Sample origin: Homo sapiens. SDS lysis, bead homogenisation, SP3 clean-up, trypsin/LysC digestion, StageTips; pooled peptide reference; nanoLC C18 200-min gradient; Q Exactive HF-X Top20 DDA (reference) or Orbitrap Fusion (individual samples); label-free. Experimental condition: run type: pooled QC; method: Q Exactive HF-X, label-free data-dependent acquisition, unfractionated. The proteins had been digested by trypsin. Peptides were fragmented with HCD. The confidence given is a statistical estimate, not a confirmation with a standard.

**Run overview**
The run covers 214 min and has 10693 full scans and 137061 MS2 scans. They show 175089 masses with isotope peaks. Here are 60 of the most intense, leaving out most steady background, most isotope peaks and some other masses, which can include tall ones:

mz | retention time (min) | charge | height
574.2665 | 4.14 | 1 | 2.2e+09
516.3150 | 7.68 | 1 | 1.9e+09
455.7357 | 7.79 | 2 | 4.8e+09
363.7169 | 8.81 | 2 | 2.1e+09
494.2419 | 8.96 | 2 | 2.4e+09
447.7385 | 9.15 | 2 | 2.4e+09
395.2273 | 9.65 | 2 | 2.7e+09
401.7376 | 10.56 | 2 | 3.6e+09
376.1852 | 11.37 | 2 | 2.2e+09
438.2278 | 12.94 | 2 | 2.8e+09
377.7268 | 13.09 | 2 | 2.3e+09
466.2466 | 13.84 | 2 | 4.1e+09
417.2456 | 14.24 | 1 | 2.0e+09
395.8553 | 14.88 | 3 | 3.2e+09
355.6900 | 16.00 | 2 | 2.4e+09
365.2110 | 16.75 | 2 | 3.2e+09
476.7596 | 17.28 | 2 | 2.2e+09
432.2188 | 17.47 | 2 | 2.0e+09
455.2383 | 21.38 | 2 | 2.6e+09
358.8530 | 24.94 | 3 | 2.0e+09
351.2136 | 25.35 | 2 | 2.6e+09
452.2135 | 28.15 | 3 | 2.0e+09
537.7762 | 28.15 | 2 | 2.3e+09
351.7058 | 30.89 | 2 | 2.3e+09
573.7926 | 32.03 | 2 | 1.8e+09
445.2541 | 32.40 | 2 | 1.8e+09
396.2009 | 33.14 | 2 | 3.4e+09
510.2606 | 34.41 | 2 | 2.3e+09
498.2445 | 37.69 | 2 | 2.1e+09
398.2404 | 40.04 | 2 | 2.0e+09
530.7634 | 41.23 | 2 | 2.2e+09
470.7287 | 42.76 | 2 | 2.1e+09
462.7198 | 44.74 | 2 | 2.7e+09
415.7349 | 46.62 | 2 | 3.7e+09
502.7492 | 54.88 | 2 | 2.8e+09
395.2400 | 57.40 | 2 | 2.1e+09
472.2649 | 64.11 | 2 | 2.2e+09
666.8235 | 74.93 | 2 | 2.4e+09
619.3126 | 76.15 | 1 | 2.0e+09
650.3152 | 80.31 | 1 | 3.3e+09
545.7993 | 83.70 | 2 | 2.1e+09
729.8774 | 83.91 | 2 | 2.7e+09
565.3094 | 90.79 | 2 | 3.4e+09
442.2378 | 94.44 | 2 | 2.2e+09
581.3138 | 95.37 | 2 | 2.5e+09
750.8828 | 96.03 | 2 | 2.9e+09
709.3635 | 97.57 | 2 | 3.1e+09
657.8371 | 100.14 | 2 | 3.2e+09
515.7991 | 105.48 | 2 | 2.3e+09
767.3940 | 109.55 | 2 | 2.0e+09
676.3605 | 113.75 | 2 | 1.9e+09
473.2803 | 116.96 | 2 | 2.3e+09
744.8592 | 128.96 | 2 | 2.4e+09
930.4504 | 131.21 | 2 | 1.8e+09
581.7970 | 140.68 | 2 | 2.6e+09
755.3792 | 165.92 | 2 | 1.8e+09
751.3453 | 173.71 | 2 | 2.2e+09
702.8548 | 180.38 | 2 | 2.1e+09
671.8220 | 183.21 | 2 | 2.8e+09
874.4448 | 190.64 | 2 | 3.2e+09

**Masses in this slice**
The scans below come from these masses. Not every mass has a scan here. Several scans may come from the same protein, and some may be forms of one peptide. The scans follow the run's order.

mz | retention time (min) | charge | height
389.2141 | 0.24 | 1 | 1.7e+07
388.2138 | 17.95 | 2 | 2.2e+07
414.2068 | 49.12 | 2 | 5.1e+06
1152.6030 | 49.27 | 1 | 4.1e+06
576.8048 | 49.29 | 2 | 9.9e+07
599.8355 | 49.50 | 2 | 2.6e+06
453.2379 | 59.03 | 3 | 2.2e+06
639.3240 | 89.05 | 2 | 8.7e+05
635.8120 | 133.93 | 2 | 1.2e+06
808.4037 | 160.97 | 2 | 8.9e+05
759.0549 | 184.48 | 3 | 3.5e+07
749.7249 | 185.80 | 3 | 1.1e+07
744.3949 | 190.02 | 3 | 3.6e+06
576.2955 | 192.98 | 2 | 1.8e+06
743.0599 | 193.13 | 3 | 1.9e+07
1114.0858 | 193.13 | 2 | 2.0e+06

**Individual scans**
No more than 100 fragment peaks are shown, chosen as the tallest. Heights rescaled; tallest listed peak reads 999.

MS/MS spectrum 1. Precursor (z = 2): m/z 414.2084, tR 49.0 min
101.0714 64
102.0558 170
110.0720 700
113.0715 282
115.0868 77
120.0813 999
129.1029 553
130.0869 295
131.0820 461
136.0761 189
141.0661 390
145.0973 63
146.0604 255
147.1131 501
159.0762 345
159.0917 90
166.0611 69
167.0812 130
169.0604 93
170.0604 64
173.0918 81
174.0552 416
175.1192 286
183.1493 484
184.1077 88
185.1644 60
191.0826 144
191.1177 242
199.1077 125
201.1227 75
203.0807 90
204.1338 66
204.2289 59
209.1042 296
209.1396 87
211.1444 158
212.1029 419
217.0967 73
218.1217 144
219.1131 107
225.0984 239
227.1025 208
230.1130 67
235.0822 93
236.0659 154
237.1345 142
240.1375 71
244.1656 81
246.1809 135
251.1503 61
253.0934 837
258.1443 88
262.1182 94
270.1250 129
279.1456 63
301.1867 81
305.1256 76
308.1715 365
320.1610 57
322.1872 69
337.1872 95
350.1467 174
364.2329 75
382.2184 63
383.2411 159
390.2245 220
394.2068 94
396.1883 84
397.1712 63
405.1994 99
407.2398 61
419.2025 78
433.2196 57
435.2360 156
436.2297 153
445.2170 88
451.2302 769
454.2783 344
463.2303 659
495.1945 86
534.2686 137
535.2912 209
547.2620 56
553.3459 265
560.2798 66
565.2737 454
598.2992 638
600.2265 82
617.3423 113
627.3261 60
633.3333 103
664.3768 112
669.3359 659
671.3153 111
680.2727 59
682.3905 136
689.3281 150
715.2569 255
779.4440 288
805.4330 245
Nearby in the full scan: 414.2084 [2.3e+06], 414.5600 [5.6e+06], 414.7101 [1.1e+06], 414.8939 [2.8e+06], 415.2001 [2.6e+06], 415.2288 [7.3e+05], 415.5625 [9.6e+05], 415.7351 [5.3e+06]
Peak assignments: 147.1131 is y1 +K | 337.1872 is y2 +W(+3.99) | 394.2068 is y3 +G | 451.2302 is y4 +G | 598.2992 is y5 +F | 669.3359 is y6 +A | 159.0762 is b2 +GT | 230.1130 is b3 +A | 129.1029 is y1-H2O | 130.0869 is y1-NH3 | 320.1610 is y2-NH3 | 433.2196 is y4-H2O | 141.0661 is b2-H2O | 212.1029 is b3-H2O | 131.0820 is a2 | 405.1994 is p-H2O++ | 262.1182 is internal-FGG | 305.1256 is internal-GGW(+3.99) | 120.0813 is F immonium | 159.0917 is W immonium
Best match: GTAFGGW(+3.99)K (strong, 90%)

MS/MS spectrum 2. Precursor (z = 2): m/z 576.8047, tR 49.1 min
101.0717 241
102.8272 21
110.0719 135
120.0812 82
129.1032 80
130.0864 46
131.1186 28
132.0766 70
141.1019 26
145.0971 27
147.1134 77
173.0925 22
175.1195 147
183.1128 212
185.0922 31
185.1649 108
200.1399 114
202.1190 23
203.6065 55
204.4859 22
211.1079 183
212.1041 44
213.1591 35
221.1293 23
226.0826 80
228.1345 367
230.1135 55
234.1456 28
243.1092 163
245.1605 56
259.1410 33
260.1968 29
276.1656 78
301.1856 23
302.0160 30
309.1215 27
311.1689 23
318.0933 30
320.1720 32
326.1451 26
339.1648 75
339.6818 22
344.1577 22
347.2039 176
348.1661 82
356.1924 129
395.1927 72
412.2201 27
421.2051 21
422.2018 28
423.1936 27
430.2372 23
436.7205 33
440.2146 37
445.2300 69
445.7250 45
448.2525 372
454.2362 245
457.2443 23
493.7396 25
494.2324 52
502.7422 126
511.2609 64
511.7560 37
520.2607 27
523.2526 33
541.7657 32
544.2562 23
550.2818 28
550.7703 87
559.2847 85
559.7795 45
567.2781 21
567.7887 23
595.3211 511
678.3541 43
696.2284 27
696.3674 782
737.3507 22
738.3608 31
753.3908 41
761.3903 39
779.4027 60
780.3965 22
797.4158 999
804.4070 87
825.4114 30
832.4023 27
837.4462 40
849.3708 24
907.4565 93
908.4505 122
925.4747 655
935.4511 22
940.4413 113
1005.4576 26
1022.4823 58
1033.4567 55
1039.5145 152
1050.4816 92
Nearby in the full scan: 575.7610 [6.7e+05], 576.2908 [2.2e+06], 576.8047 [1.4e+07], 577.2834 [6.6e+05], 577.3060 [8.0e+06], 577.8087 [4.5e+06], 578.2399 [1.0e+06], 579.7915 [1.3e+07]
Peak assignments: 175.1195 is y1 +R | 276.1656 is y2 +T | 347.2039 is y3 +A | 448.2525 is y4 +T | 595.3211 is y5 +F | 696.3674 is y6 +T | 797.4158 is y7 +T | 925.4747 is y8 +Q | 1039.5145 is y9 +N | 520.2607 is y9++ | 228.1345 is b2 +LN | 356.1924 is b3 +Q | 457.2443 is b4 +T | 259.1410 is y2-NH3 | 430.2372 is y4-H2O | 678.3541 is y6-H2O | 339.6818 is y6-H2O++ | 779.4027 is y7-H2O | 780.3965 is y7-NH3 | 907.4565 is y8-H2O | 908.4505 is y8-NH3 | 454.2362 is y8-H2O++ | 1022.4823 is y9-NH3 | 511.2609 is y9-H2O++ | 211.1079 is b2-NH3 | 339.1648 is b3-NH3 | 440.2146 is b4-NH3 | 200.1399 is a2 | 145.0971 is internal-TA-CO | 173.0925 is internal-TA | 202.1190 is internal-QT-CO | 212.1041 is internal-QT-H2O | 230.1135 is internal-QT | 243.1092 is internal-NQ | 326.1451 is internal-NQT-H2O | 344.1577 is internal-NQT | 421.2051 is internal-TFTA | 101.0717 is Q immonium | 120.0812 is F immonium
Best match: LNQTTFTATR (very strong, 99%)

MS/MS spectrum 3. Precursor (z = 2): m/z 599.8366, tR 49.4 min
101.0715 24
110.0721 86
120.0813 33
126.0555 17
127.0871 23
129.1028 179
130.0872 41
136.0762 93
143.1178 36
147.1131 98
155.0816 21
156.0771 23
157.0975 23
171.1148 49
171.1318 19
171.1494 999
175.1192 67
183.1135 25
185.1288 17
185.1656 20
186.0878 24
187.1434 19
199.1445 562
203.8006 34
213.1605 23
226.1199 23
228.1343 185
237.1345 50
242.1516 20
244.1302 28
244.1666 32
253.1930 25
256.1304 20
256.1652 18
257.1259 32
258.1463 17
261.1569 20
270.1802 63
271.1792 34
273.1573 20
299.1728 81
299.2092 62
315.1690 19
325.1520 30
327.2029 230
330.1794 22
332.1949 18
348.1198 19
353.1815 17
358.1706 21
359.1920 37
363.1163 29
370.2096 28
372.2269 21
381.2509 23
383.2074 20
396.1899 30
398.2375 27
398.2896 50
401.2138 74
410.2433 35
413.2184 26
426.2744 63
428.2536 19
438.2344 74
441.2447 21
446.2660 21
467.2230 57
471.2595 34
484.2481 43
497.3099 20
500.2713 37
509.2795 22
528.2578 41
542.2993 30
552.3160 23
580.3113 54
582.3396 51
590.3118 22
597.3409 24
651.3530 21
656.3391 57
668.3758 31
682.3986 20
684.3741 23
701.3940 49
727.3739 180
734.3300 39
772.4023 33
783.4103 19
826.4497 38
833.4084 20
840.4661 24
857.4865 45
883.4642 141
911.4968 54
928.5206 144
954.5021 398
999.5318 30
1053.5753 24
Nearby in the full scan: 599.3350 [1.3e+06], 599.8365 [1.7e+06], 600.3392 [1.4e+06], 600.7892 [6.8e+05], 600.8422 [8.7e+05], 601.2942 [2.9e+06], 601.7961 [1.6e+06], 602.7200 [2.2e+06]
Peak assignments: 147.1131 is y1 +K | 372.2269 is y3 +PQ | 597.3409 is y5 +PQ | 299.1728 is y5++ | 684.3741 is y6 +S | 273.1573 is b3 +KGS | 401.2138 is b4 +Q | 826.4497 is b8 | 129.1028 is y1-H2O | 130.0872 is y1-NH3 | 258.1463 is y2-NH3 | 580.3113 is y5-NH3 | 256.1304 is b3-NH3 | 383.2074 is b4-H2O | 101.0715 is Q immonium
Best match: KGSQLSPQPQK picked at isotope +1 (moderate, 70%)

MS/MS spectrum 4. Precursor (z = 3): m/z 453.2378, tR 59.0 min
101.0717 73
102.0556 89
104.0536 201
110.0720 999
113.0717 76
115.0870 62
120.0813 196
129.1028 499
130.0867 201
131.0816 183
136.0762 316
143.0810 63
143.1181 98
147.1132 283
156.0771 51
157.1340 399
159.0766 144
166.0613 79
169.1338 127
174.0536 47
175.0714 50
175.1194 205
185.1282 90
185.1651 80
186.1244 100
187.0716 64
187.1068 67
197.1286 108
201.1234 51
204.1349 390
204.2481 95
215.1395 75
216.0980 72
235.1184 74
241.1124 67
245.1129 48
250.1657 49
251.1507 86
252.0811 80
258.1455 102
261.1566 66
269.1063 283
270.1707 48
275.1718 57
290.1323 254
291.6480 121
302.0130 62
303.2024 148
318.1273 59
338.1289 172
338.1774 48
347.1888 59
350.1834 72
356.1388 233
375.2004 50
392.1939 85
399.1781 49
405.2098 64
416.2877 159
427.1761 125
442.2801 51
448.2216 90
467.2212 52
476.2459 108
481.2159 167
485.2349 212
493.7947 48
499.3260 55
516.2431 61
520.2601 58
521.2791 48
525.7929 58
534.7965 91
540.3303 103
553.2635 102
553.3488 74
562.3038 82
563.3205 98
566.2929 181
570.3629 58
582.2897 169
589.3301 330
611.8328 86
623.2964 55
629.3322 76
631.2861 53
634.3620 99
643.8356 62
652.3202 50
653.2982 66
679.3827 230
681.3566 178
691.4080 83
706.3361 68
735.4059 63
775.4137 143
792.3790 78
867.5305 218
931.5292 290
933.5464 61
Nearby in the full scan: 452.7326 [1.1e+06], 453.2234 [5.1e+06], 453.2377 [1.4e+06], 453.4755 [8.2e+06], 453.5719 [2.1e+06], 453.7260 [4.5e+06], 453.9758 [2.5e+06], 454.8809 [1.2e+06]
Peak assignments: 147.1132 is y1 +K | 204.1349 is y2 +G | 303.2024 is y3 +V | 416.2877 is y4 +L | 563.3205 is y5 +M(+15.99) | 634.3620 is y6 +A | 735.4059 is y7 +T | 931.5292 is y9 +PV | 534.7965 is y10++ +H | 643.8356 is y12++ +SM | 159.0766 is b2 +AS | 427.1761 is b4 +MH | 623.2964 is b6 +PV | 129.1028 is y1-H2O | 130.0867 is y1-NH3 | 186.1244 is y2-H2O | 187.1068 is y2-NH3 | 499.3260 is y5-CH4SO | 570.3629 is y6-CH4SO | 867.5305 is y9-CH4SO | 525.7929 is y10-H2O++ | 611.8328 is y12-CH4SO++ | 706.3361 is b7-H2O | 131.0816 is a2 | 399.1781 is a4 | 338.1289 is internal-SMH-H2O | 356.1388 is internal-SMH | 629.3322 is internal-PVTAM(+15.99)L | 104.0536 is M immonium | 110.0720 is H immonium
Best match: ASMHPVTAM(+15.99)LVGK (very strong, 99%)
Further peaks fit a co-eluting peptide: MWITNGGK (2+, m/z 453.73): 261.1566 is y3 | 318.1273 is b2 | 375.2004 is y4 | 476.2459 is y5 | 589.3301 is y6 | 775.4137 is y7

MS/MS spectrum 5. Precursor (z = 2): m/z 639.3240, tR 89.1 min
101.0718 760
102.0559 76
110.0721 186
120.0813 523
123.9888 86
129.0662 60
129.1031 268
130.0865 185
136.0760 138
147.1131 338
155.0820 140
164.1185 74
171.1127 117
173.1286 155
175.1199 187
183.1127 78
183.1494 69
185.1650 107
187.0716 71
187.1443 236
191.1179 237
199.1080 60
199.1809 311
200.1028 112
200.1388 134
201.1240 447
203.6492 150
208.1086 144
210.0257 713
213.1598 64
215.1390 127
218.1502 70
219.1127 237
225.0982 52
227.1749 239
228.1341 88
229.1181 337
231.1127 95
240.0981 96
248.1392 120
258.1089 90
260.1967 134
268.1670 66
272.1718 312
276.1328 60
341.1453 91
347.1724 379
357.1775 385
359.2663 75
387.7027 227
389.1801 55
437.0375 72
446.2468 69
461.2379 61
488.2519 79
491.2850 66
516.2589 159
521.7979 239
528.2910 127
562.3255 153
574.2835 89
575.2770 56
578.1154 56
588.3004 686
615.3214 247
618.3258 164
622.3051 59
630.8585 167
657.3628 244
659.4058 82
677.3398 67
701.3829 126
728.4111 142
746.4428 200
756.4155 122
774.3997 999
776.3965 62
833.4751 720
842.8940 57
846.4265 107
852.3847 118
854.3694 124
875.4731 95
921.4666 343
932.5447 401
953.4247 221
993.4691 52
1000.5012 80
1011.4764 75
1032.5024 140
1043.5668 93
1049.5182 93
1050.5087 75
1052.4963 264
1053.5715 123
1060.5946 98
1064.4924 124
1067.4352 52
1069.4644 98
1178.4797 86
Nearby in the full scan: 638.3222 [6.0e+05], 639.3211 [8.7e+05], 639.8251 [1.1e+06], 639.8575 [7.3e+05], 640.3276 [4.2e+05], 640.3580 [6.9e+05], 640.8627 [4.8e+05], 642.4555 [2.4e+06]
Peak assignments: 147.1131 is y1 +K | 260.1967 is y2 +L | 491.2850 is y5 +SGS | 562.3255 is y6 +A | 677.3398 is y7 +D | 774.3997 is y8 +P | 387.7027 is y8++ | 921.4666 is y9 +F | 461.2379 is y9++ | 1049.5182 is y10 +Q | 229.1181 is b2 +VE | 357.1775 is b3 +Q | 129.1031 is y1-H2O | 130.0865 is y1-NH3 | 1032.5024 is y10-NH3 | 516.2589 is y10-H2O++ | 201.1240 is a2 | 101.0718 is Q immonium | 102.0559 is E immonium | 120.0813 is F immonium
Best match: VEQFPDASGSLK (very strong, 99%)
Further peaks fit a co-eluting peptide: FAQVSSSNVVLK (2+, m/z 639.86): 219.1127 is b2 | 347.1724 is b3 | 359.2663 is y3 | 659.4058 is y6 | 746.4428 is y7 | 833.4751 is y8 | 932.5447 is y9 | 1060.5946 is y10

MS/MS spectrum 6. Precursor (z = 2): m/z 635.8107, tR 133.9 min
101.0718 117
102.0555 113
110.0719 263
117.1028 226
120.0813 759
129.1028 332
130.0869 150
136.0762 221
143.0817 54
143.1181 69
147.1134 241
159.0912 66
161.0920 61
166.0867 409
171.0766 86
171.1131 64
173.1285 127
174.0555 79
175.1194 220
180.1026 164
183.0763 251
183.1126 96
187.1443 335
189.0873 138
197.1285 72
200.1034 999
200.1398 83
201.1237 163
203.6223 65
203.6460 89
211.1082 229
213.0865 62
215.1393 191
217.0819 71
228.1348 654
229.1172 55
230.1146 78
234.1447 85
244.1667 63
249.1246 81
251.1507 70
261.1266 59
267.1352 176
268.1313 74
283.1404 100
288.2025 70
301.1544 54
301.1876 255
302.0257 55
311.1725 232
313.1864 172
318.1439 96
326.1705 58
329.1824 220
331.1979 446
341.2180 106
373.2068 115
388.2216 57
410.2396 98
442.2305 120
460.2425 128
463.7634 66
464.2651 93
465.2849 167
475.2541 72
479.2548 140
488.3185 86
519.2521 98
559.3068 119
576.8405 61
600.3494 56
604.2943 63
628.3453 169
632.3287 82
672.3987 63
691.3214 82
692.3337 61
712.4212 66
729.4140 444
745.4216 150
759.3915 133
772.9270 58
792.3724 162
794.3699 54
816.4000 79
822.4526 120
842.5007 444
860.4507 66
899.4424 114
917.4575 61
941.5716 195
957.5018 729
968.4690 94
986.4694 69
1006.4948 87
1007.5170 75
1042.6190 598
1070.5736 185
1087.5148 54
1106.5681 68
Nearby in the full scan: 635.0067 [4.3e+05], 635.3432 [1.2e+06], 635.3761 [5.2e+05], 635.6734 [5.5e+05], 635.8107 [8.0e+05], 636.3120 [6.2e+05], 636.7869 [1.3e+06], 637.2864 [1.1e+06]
Peak assignments: 166.0867 is y1 +F | 267.1352 is y2 +T | 215.1393 is b2 +TI | 465.2849 is b4 +LH | 628.3453 is b5 +Y | 759.3915 is b6 +M | 816.4000 is b7 +G | 917.4575 is b8 +T | 249.1246 is y2-H2O | 197.1285 is b2-H2O | 899.4424 is b8-H2O | 986.4694 is b9-H2O | 1087.5148 is b10-H2O | 187.1443 is a2 | 600.3494 is a5 | 110.0719 is H immonium | 120.0813 is F immonium | 136.0762 is Y immonium
Best match: TILHYMGTSTF (very strong, 98%)

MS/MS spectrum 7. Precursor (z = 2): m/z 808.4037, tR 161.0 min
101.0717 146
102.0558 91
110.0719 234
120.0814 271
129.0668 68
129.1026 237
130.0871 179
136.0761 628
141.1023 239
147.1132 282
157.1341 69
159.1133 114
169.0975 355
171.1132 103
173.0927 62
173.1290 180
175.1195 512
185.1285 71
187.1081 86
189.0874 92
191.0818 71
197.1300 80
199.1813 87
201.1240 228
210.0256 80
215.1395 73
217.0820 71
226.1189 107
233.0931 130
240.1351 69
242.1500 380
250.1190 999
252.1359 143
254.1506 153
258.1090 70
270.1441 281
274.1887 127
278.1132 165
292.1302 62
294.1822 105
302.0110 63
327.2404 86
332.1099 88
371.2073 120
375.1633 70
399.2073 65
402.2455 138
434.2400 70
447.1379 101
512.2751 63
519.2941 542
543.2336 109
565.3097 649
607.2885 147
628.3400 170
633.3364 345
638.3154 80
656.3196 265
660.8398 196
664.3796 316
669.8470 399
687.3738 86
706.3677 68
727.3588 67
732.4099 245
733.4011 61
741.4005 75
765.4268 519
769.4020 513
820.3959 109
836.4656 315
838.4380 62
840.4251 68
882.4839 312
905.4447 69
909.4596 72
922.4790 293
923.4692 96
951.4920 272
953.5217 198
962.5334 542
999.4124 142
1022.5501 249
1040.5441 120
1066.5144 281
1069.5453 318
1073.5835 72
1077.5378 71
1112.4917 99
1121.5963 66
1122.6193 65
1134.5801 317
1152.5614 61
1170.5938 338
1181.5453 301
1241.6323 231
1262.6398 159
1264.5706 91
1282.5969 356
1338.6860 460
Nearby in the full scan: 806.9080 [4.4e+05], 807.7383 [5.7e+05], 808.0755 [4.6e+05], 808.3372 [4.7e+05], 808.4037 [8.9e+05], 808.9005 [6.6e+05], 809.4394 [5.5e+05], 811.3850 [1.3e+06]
Peak assignments: 147.1132 is y1 +K | 294.1822 is y2 +F | 519.2941 is y4 +PQ | 633.3364 is y5 +N | 732.4099 is y6 +V | 922.4790 is y7 +W(+3.99) | 1069.5453 is y8 +F | 1170.5938 is y9 +T | 1241.6323 is y10 +A | 1338.6860 is y11 +P | 669.8470 is y11++ | 278.1132 is b2 +NY | 375.1633 is b3 +P | 129.1026 is y1-H2O | 130.0871 is y1-NH3 | 905.4447 is y7-NH3 | 660.8398 is y11-H2O++ | 250.1190 is a2 | 252.1359 is internal-PAT-H2O | 270.1441 is internal-PAT | 607.2885 is internal-PATFW(+3.99) | 101.0717 is Q immonium | 120.0814 is F immonium | 136.0761 is Y immonium
Best match: NYPATFW(+3.99)VNPQFK (strong, 90%)

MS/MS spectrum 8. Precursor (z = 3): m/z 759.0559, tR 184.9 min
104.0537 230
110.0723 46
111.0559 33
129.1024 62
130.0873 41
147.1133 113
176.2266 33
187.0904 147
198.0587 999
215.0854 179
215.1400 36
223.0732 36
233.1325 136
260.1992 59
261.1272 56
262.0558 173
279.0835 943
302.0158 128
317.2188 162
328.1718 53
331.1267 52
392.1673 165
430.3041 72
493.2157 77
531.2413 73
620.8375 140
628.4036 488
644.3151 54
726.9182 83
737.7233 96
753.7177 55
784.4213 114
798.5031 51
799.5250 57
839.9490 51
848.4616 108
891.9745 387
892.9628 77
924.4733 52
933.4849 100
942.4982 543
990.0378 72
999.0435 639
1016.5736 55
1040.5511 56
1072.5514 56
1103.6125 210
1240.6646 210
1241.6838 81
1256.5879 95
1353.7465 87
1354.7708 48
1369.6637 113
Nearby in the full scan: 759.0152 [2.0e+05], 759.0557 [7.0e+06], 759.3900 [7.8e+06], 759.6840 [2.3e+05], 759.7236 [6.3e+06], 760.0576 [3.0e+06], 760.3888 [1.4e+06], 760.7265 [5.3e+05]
Peak assignments: 147.1133 is y1 +K | 260.1992 is y2 +L | 317.2188 is y3 +G | 430.3041 is y4 +L | 628.4036 is y6 +PT | 798.5031 is y8 +AV | 1016.5736 is y9 +W(+31.99) | 1103.6125 is y10 +S | 1240.6646 is y11 +H | 620.8375 is y11++ | 1353.7465 is y12 +L | 726.9182 is y13++ +V | 784.4213 is y14++ +D | 848.4616 is y15++ +Q | 891.9745 is y16++ +S | 942.4982 is y17++ +T | 999.0435 is y18++ +I | 1072.5514 is y19++ +M(+15.99) | 279.0835 is b2 +MM(+15.99) | 392.1673 is b3 +I | 493.2157 is b4 +T | 129.1024 is y1-H2O | 130.0873 is y1-NH3 | 839.9490 is y15-NH3++ | 933.4849 is y17-H2O++ | 990.0378 is y18-H2O++ | 215.0854 is b2-CH4SO | 328.1718 is b3-CH4SO | 737.7233 is p-CH4SO+++ | 215.1400 is internal-IT | 233.1325 is internal-M(+15.99)I-CO | 261.1272 is internal-M(+15.99)I | 331.1267 is internal-SQD | 104.0537 is M immonium | 110.0723 is H immonium
Best match: MM(+15.99)ITSQDVLHSW(+31.99)AVPTLGLK (moderate, 80%); or M(+15.99)MITSQDVLHSW(+31.99)AVPTLGLK (very weak, 5%)
The doubt is over which residue is modified.

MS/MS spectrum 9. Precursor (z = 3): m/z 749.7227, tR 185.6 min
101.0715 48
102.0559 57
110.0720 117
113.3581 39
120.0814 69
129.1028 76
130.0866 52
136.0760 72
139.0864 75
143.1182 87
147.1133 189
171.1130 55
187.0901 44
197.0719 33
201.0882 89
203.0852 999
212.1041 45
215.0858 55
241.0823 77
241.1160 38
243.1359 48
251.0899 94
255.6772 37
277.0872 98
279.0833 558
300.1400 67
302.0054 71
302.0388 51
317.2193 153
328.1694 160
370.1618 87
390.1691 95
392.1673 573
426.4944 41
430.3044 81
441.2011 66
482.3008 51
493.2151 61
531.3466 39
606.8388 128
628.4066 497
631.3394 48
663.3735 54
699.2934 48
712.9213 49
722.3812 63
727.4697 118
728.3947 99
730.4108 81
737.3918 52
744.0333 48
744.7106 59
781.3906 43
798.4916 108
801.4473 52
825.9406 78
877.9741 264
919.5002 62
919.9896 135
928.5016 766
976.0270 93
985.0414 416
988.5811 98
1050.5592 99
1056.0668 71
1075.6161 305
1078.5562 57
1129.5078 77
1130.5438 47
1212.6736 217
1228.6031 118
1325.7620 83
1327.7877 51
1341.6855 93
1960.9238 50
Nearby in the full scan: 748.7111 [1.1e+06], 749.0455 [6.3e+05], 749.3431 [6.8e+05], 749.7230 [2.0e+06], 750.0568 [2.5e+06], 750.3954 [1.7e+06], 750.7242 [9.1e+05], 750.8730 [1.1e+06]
Peak assignments: 147.1133 is y1 +K | 317.2193 is y3 +GL | 430.3044 is y4 +L | 531.3466 is y5 +T | 628.4066 is y6 +P | 727.4697 is y7 +V | 988.5811 is y9 +W(+3.99)A | 1075.6161 is y10 +S | 1212.6736 is y11 +H | 606.8388 is y11++ | 1325.7620 is y12 +L | 663.3735 is y12++ | 712.9213 is y13++ +V | 877.9741 is y16++ +SQD | 928.5016 is y17++ +T | 985.0414 is y18++ +I | 1050.5592 is y19++ +M | 279.0833 is b2 +M(+15.99)M | 392.1673 is b3 +I | 493.2151 is b4 +T | 129.1028 is y1-H2O | 130.0866 is y1-NH3 | 825.9406 is y15-NH3++ | 919.5002 is y17-H2O++ | 919.9896 is y17-NH3++ | 976.0270 is y18-H2O++ | 215.0858 is b2-CH4SO | 328.1694 is b3-CH4SO | 251.0899 is a2 | 728.3947 is p-CH4SO+++ | 143.1182 is internal-AV-CO | 171.1130 is internal-AV | 482.3008 is internal-PTLGL | 101.0715 is Q immonium | 110.0720 is H immonium
Best match: M(+15.99)MITSQDVLHSW(+3.99)AVPTLGLK (moderate, 65%); or MM(+15.99)ITSQDVLHSW(+3.99)AVPTLGLK (very weak, 20%)
The doubt is over which residue is modified.

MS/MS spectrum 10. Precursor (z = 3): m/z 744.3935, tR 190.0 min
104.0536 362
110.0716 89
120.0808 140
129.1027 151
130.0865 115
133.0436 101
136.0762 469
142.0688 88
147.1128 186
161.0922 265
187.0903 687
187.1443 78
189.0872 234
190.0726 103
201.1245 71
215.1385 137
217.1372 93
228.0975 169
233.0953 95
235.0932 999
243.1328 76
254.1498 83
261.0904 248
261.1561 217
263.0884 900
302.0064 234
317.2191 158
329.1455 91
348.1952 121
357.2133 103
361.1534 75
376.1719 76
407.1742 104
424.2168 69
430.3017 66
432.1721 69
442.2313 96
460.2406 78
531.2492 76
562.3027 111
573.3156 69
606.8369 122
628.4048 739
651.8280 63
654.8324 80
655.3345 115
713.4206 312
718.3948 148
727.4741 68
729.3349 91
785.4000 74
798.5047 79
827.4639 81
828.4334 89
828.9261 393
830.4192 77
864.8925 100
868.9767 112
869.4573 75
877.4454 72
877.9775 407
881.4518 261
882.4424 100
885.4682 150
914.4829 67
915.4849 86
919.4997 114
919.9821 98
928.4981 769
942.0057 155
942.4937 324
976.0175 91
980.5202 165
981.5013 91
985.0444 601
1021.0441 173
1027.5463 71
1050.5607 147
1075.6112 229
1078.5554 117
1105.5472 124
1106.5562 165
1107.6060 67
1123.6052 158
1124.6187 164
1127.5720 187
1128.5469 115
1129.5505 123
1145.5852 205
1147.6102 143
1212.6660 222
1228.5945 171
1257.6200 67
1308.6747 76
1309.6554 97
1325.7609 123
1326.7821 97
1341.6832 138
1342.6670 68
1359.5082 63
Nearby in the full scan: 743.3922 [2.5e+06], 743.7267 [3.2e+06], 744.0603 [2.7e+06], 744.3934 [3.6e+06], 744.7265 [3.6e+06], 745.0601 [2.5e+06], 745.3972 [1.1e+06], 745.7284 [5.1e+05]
Peak assignments: 147.1128 is y1 +K | 317.2191 is y3 +GL | 430.3017 is y4 +L | 628.4048 is y6 +PT | 727.4741 is y7 +V | 798.5047 is y8 +A | 1075.6112 is y10 +SW(+3.99) | 1212.6660 is y11 +H | 606.8369 is y11++ | 1325.7609 is y12 +L | 877.9775 is y16++ | 928.4981 is y17++ +T | 985.0444 is y18++ +I | 1050.5607 is y19++ +M | 263.0884 is b2 +MM | 376.1719 is b3 +I | 129.1027 is y1-H2O | 130.0865 is y1-NH3 | 868.9767 is y16-H2O++ | 869.4573 is y16-NH3++ | 919.4997 is y17-H2O++ | 919.9821 is y17-NH3++ | 976.0175 is y18-H2O++ | 235.0932 is a2 | 432.1721 is internal-TSQD | 104.0536 is M immonium | 110.0716 is H immonium
Best match: MMITSQDVLHSW(+3.99)AVPTLGLK (strong, 90%)

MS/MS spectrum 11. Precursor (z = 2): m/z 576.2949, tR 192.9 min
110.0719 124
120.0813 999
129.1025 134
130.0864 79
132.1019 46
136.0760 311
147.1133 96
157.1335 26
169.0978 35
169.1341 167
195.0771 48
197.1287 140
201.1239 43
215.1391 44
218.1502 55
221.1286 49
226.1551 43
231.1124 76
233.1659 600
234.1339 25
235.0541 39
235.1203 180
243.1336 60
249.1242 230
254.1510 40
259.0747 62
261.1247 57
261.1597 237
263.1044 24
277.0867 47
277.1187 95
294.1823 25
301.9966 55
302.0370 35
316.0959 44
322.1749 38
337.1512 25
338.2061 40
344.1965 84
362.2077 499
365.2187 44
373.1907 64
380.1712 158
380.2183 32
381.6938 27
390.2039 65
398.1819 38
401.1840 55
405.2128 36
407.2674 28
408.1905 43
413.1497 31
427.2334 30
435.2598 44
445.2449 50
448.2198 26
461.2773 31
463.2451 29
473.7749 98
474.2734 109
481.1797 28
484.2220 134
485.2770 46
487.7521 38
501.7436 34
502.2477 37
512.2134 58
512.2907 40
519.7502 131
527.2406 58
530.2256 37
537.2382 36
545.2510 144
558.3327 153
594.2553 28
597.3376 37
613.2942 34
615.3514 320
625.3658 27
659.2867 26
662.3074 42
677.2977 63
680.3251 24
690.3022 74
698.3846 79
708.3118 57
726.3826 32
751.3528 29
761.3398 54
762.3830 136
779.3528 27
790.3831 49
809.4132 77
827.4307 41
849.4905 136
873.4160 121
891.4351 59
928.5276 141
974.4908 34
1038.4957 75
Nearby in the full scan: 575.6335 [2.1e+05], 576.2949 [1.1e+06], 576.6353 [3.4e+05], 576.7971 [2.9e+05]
Peak assignments: 132.1019 is y1 +L | 215.1391 is y2 +T(-18.01) | 362.2077 is y3 +F | 461.2773 is y4 +V | 558.3327 is y5 +P | 615.3514 is y6 +G | 762.3830 is y7 +M(+15.99) | 891.4351 is y8 +E | 1038.4957 is y9 +F | 261.1597 is b2 +IF | 390.2039 is b3 +E | 537.2382 is b4 +M(+15.99) | 594.2553 is b5 +G | 790.3831 is b7 +PV | 197.1287 is y2-H2O | 344.1965 is y3-H2O | 597.3376 is y6-H2O | 698.3846 is y7-CH4SO | 827.4307 is y8-CH4SO | 873.4160 is y8-H2O | 726.3826 is b7-CH4SO | 233.1659 is a2 | 231.1124 is internal-FT(-18.01) | 249.1242 is internal-FE-CO | 254.1510 is internal-GPV | 259.0747 is internal-EM(+15.99)-H2O | 277.0867 is internal-EM(+15.99) | 277.1187 is internal-FE | 401.1840 is internal-M(+15.99)GPV | 427.2334 is internal-PVFT(-18.01) | 120.0813 is F immonium
Best match: IFEM(+15.99)GPVFT(-18.01)L (strong, 90%)

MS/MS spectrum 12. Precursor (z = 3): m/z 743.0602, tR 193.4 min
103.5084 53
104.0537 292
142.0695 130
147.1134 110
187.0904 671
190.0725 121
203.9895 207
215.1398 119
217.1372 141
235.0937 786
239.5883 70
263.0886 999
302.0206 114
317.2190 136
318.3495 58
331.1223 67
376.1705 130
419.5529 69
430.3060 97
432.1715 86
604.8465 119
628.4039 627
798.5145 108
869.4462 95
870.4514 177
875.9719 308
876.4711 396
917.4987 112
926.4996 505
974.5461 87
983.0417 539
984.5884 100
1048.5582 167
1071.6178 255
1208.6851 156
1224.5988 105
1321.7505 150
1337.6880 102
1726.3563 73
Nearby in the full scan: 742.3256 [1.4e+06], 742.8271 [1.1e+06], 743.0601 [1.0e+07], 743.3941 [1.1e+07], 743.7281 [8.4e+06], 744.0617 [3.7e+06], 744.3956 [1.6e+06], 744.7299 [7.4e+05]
Relative to scan 10, the neutral mass is about 4.00 Da lighter. Shared peaks include scan 10's b2, b3, y1, y3, y4, y6 and y8. Shifted by that mass, divided by the ion's charge: scan 10's y10 to 1071.6178, y11 to 1208.6851, y11++ to 604.8465, y12 to 1321.7505, y16++ to 875.9719.
Peak assignments: 147.1134 is y1 +K | 317.2190 is y3 +GL | 430.3060 is y4 +L | 628.4039 is y6 +PT | 798.5145 is y8 +AV | 984.5884 is y9 +W | 1071.6178 is y10 +S | 1208.6851 is y11 +H | 604.8465 is y11++ | 1321.7505 is y12 +L | 875.9719 is y16++ | 926.4996 is y17++ +T | 983.0417 is y18++ +I | 1048.5582 is y19++ +M | 263.0886 is b2 +MM | 376.1705 is b3 +I | 917.4987 is y17-H2O++ | 974.5461 is y18-NH3++ | 235.0937 is a2 | 215.1398 is internal-IT | 331.1223 is internal-SQD | 432.1715 is internal-TSQD | 104.0537 is M immonium | 876.4711 is y16++ isotope
Best match: MMITSQDVLHSWAVPTLGLK (very strong, 99%)

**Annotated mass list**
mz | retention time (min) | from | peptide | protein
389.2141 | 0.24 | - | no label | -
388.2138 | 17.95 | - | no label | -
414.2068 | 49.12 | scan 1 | GTAFGGW(+3.99)K | ADH5
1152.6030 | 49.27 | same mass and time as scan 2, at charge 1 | LNQTTFTATR | MT-CO2
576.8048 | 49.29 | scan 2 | LNQTTFTATR | MT-CO2
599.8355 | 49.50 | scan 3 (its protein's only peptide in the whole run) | KGSQLSPQPQK picked at isotope +1 (uncertain) | ALPK3, if the peptide is right (rests on one peptide)
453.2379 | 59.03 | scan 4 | ASMHPVTAM(+15.99)LVGK | LTA4H
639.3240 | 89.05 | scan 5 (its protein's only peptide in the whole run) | VEQFPDASGSLK | ALPK3 (rests on one peptide)
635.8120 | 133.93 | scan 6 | TILHYMGTSTF | ADH5
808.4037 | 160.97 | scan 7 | NYPATFW(+3.99)VNPQFK | CAPN1
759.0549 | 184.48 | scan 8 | MM(+15.99)ITSQDVLHSW(+31.99)AVPTLGLK (site uncertain) | MT-CO2
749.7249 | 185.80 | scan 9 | M(+15.99)MITSQDVLHSW(+3.99)AVPTLGLK (site uncertain) | MT-CO2
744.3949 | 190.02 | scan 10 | MMITSQDVLHSW(+3.99)AVPTLGLK | MT-CO2
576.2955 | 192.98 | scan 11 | IFEM(+15.99)GPVFT(-18.01)L | MT-CO2
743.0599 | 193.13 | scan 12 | MMITSQDVLHSWAVPTLGLK | MT-CO2
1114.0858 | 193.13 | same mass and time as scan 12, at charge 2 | MMITSQDVLHSWAVPTLGLK | MT-CO2

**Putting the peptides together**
- Scans 1 and 6: 2 peptides of Alcohol dehydrogenase class-3 (ADH5, P11766). These scans cover residues 136-146 and 316-323 of its 374 residues.
- Scans 2, 8, 9, 10, 11 and 12: 3 peptides of Cytochrome c oxidase subunit 2 (MT-CO2, P00403). These scans cover residues 152-171, 179-188 and 218-227 of its 227 residues.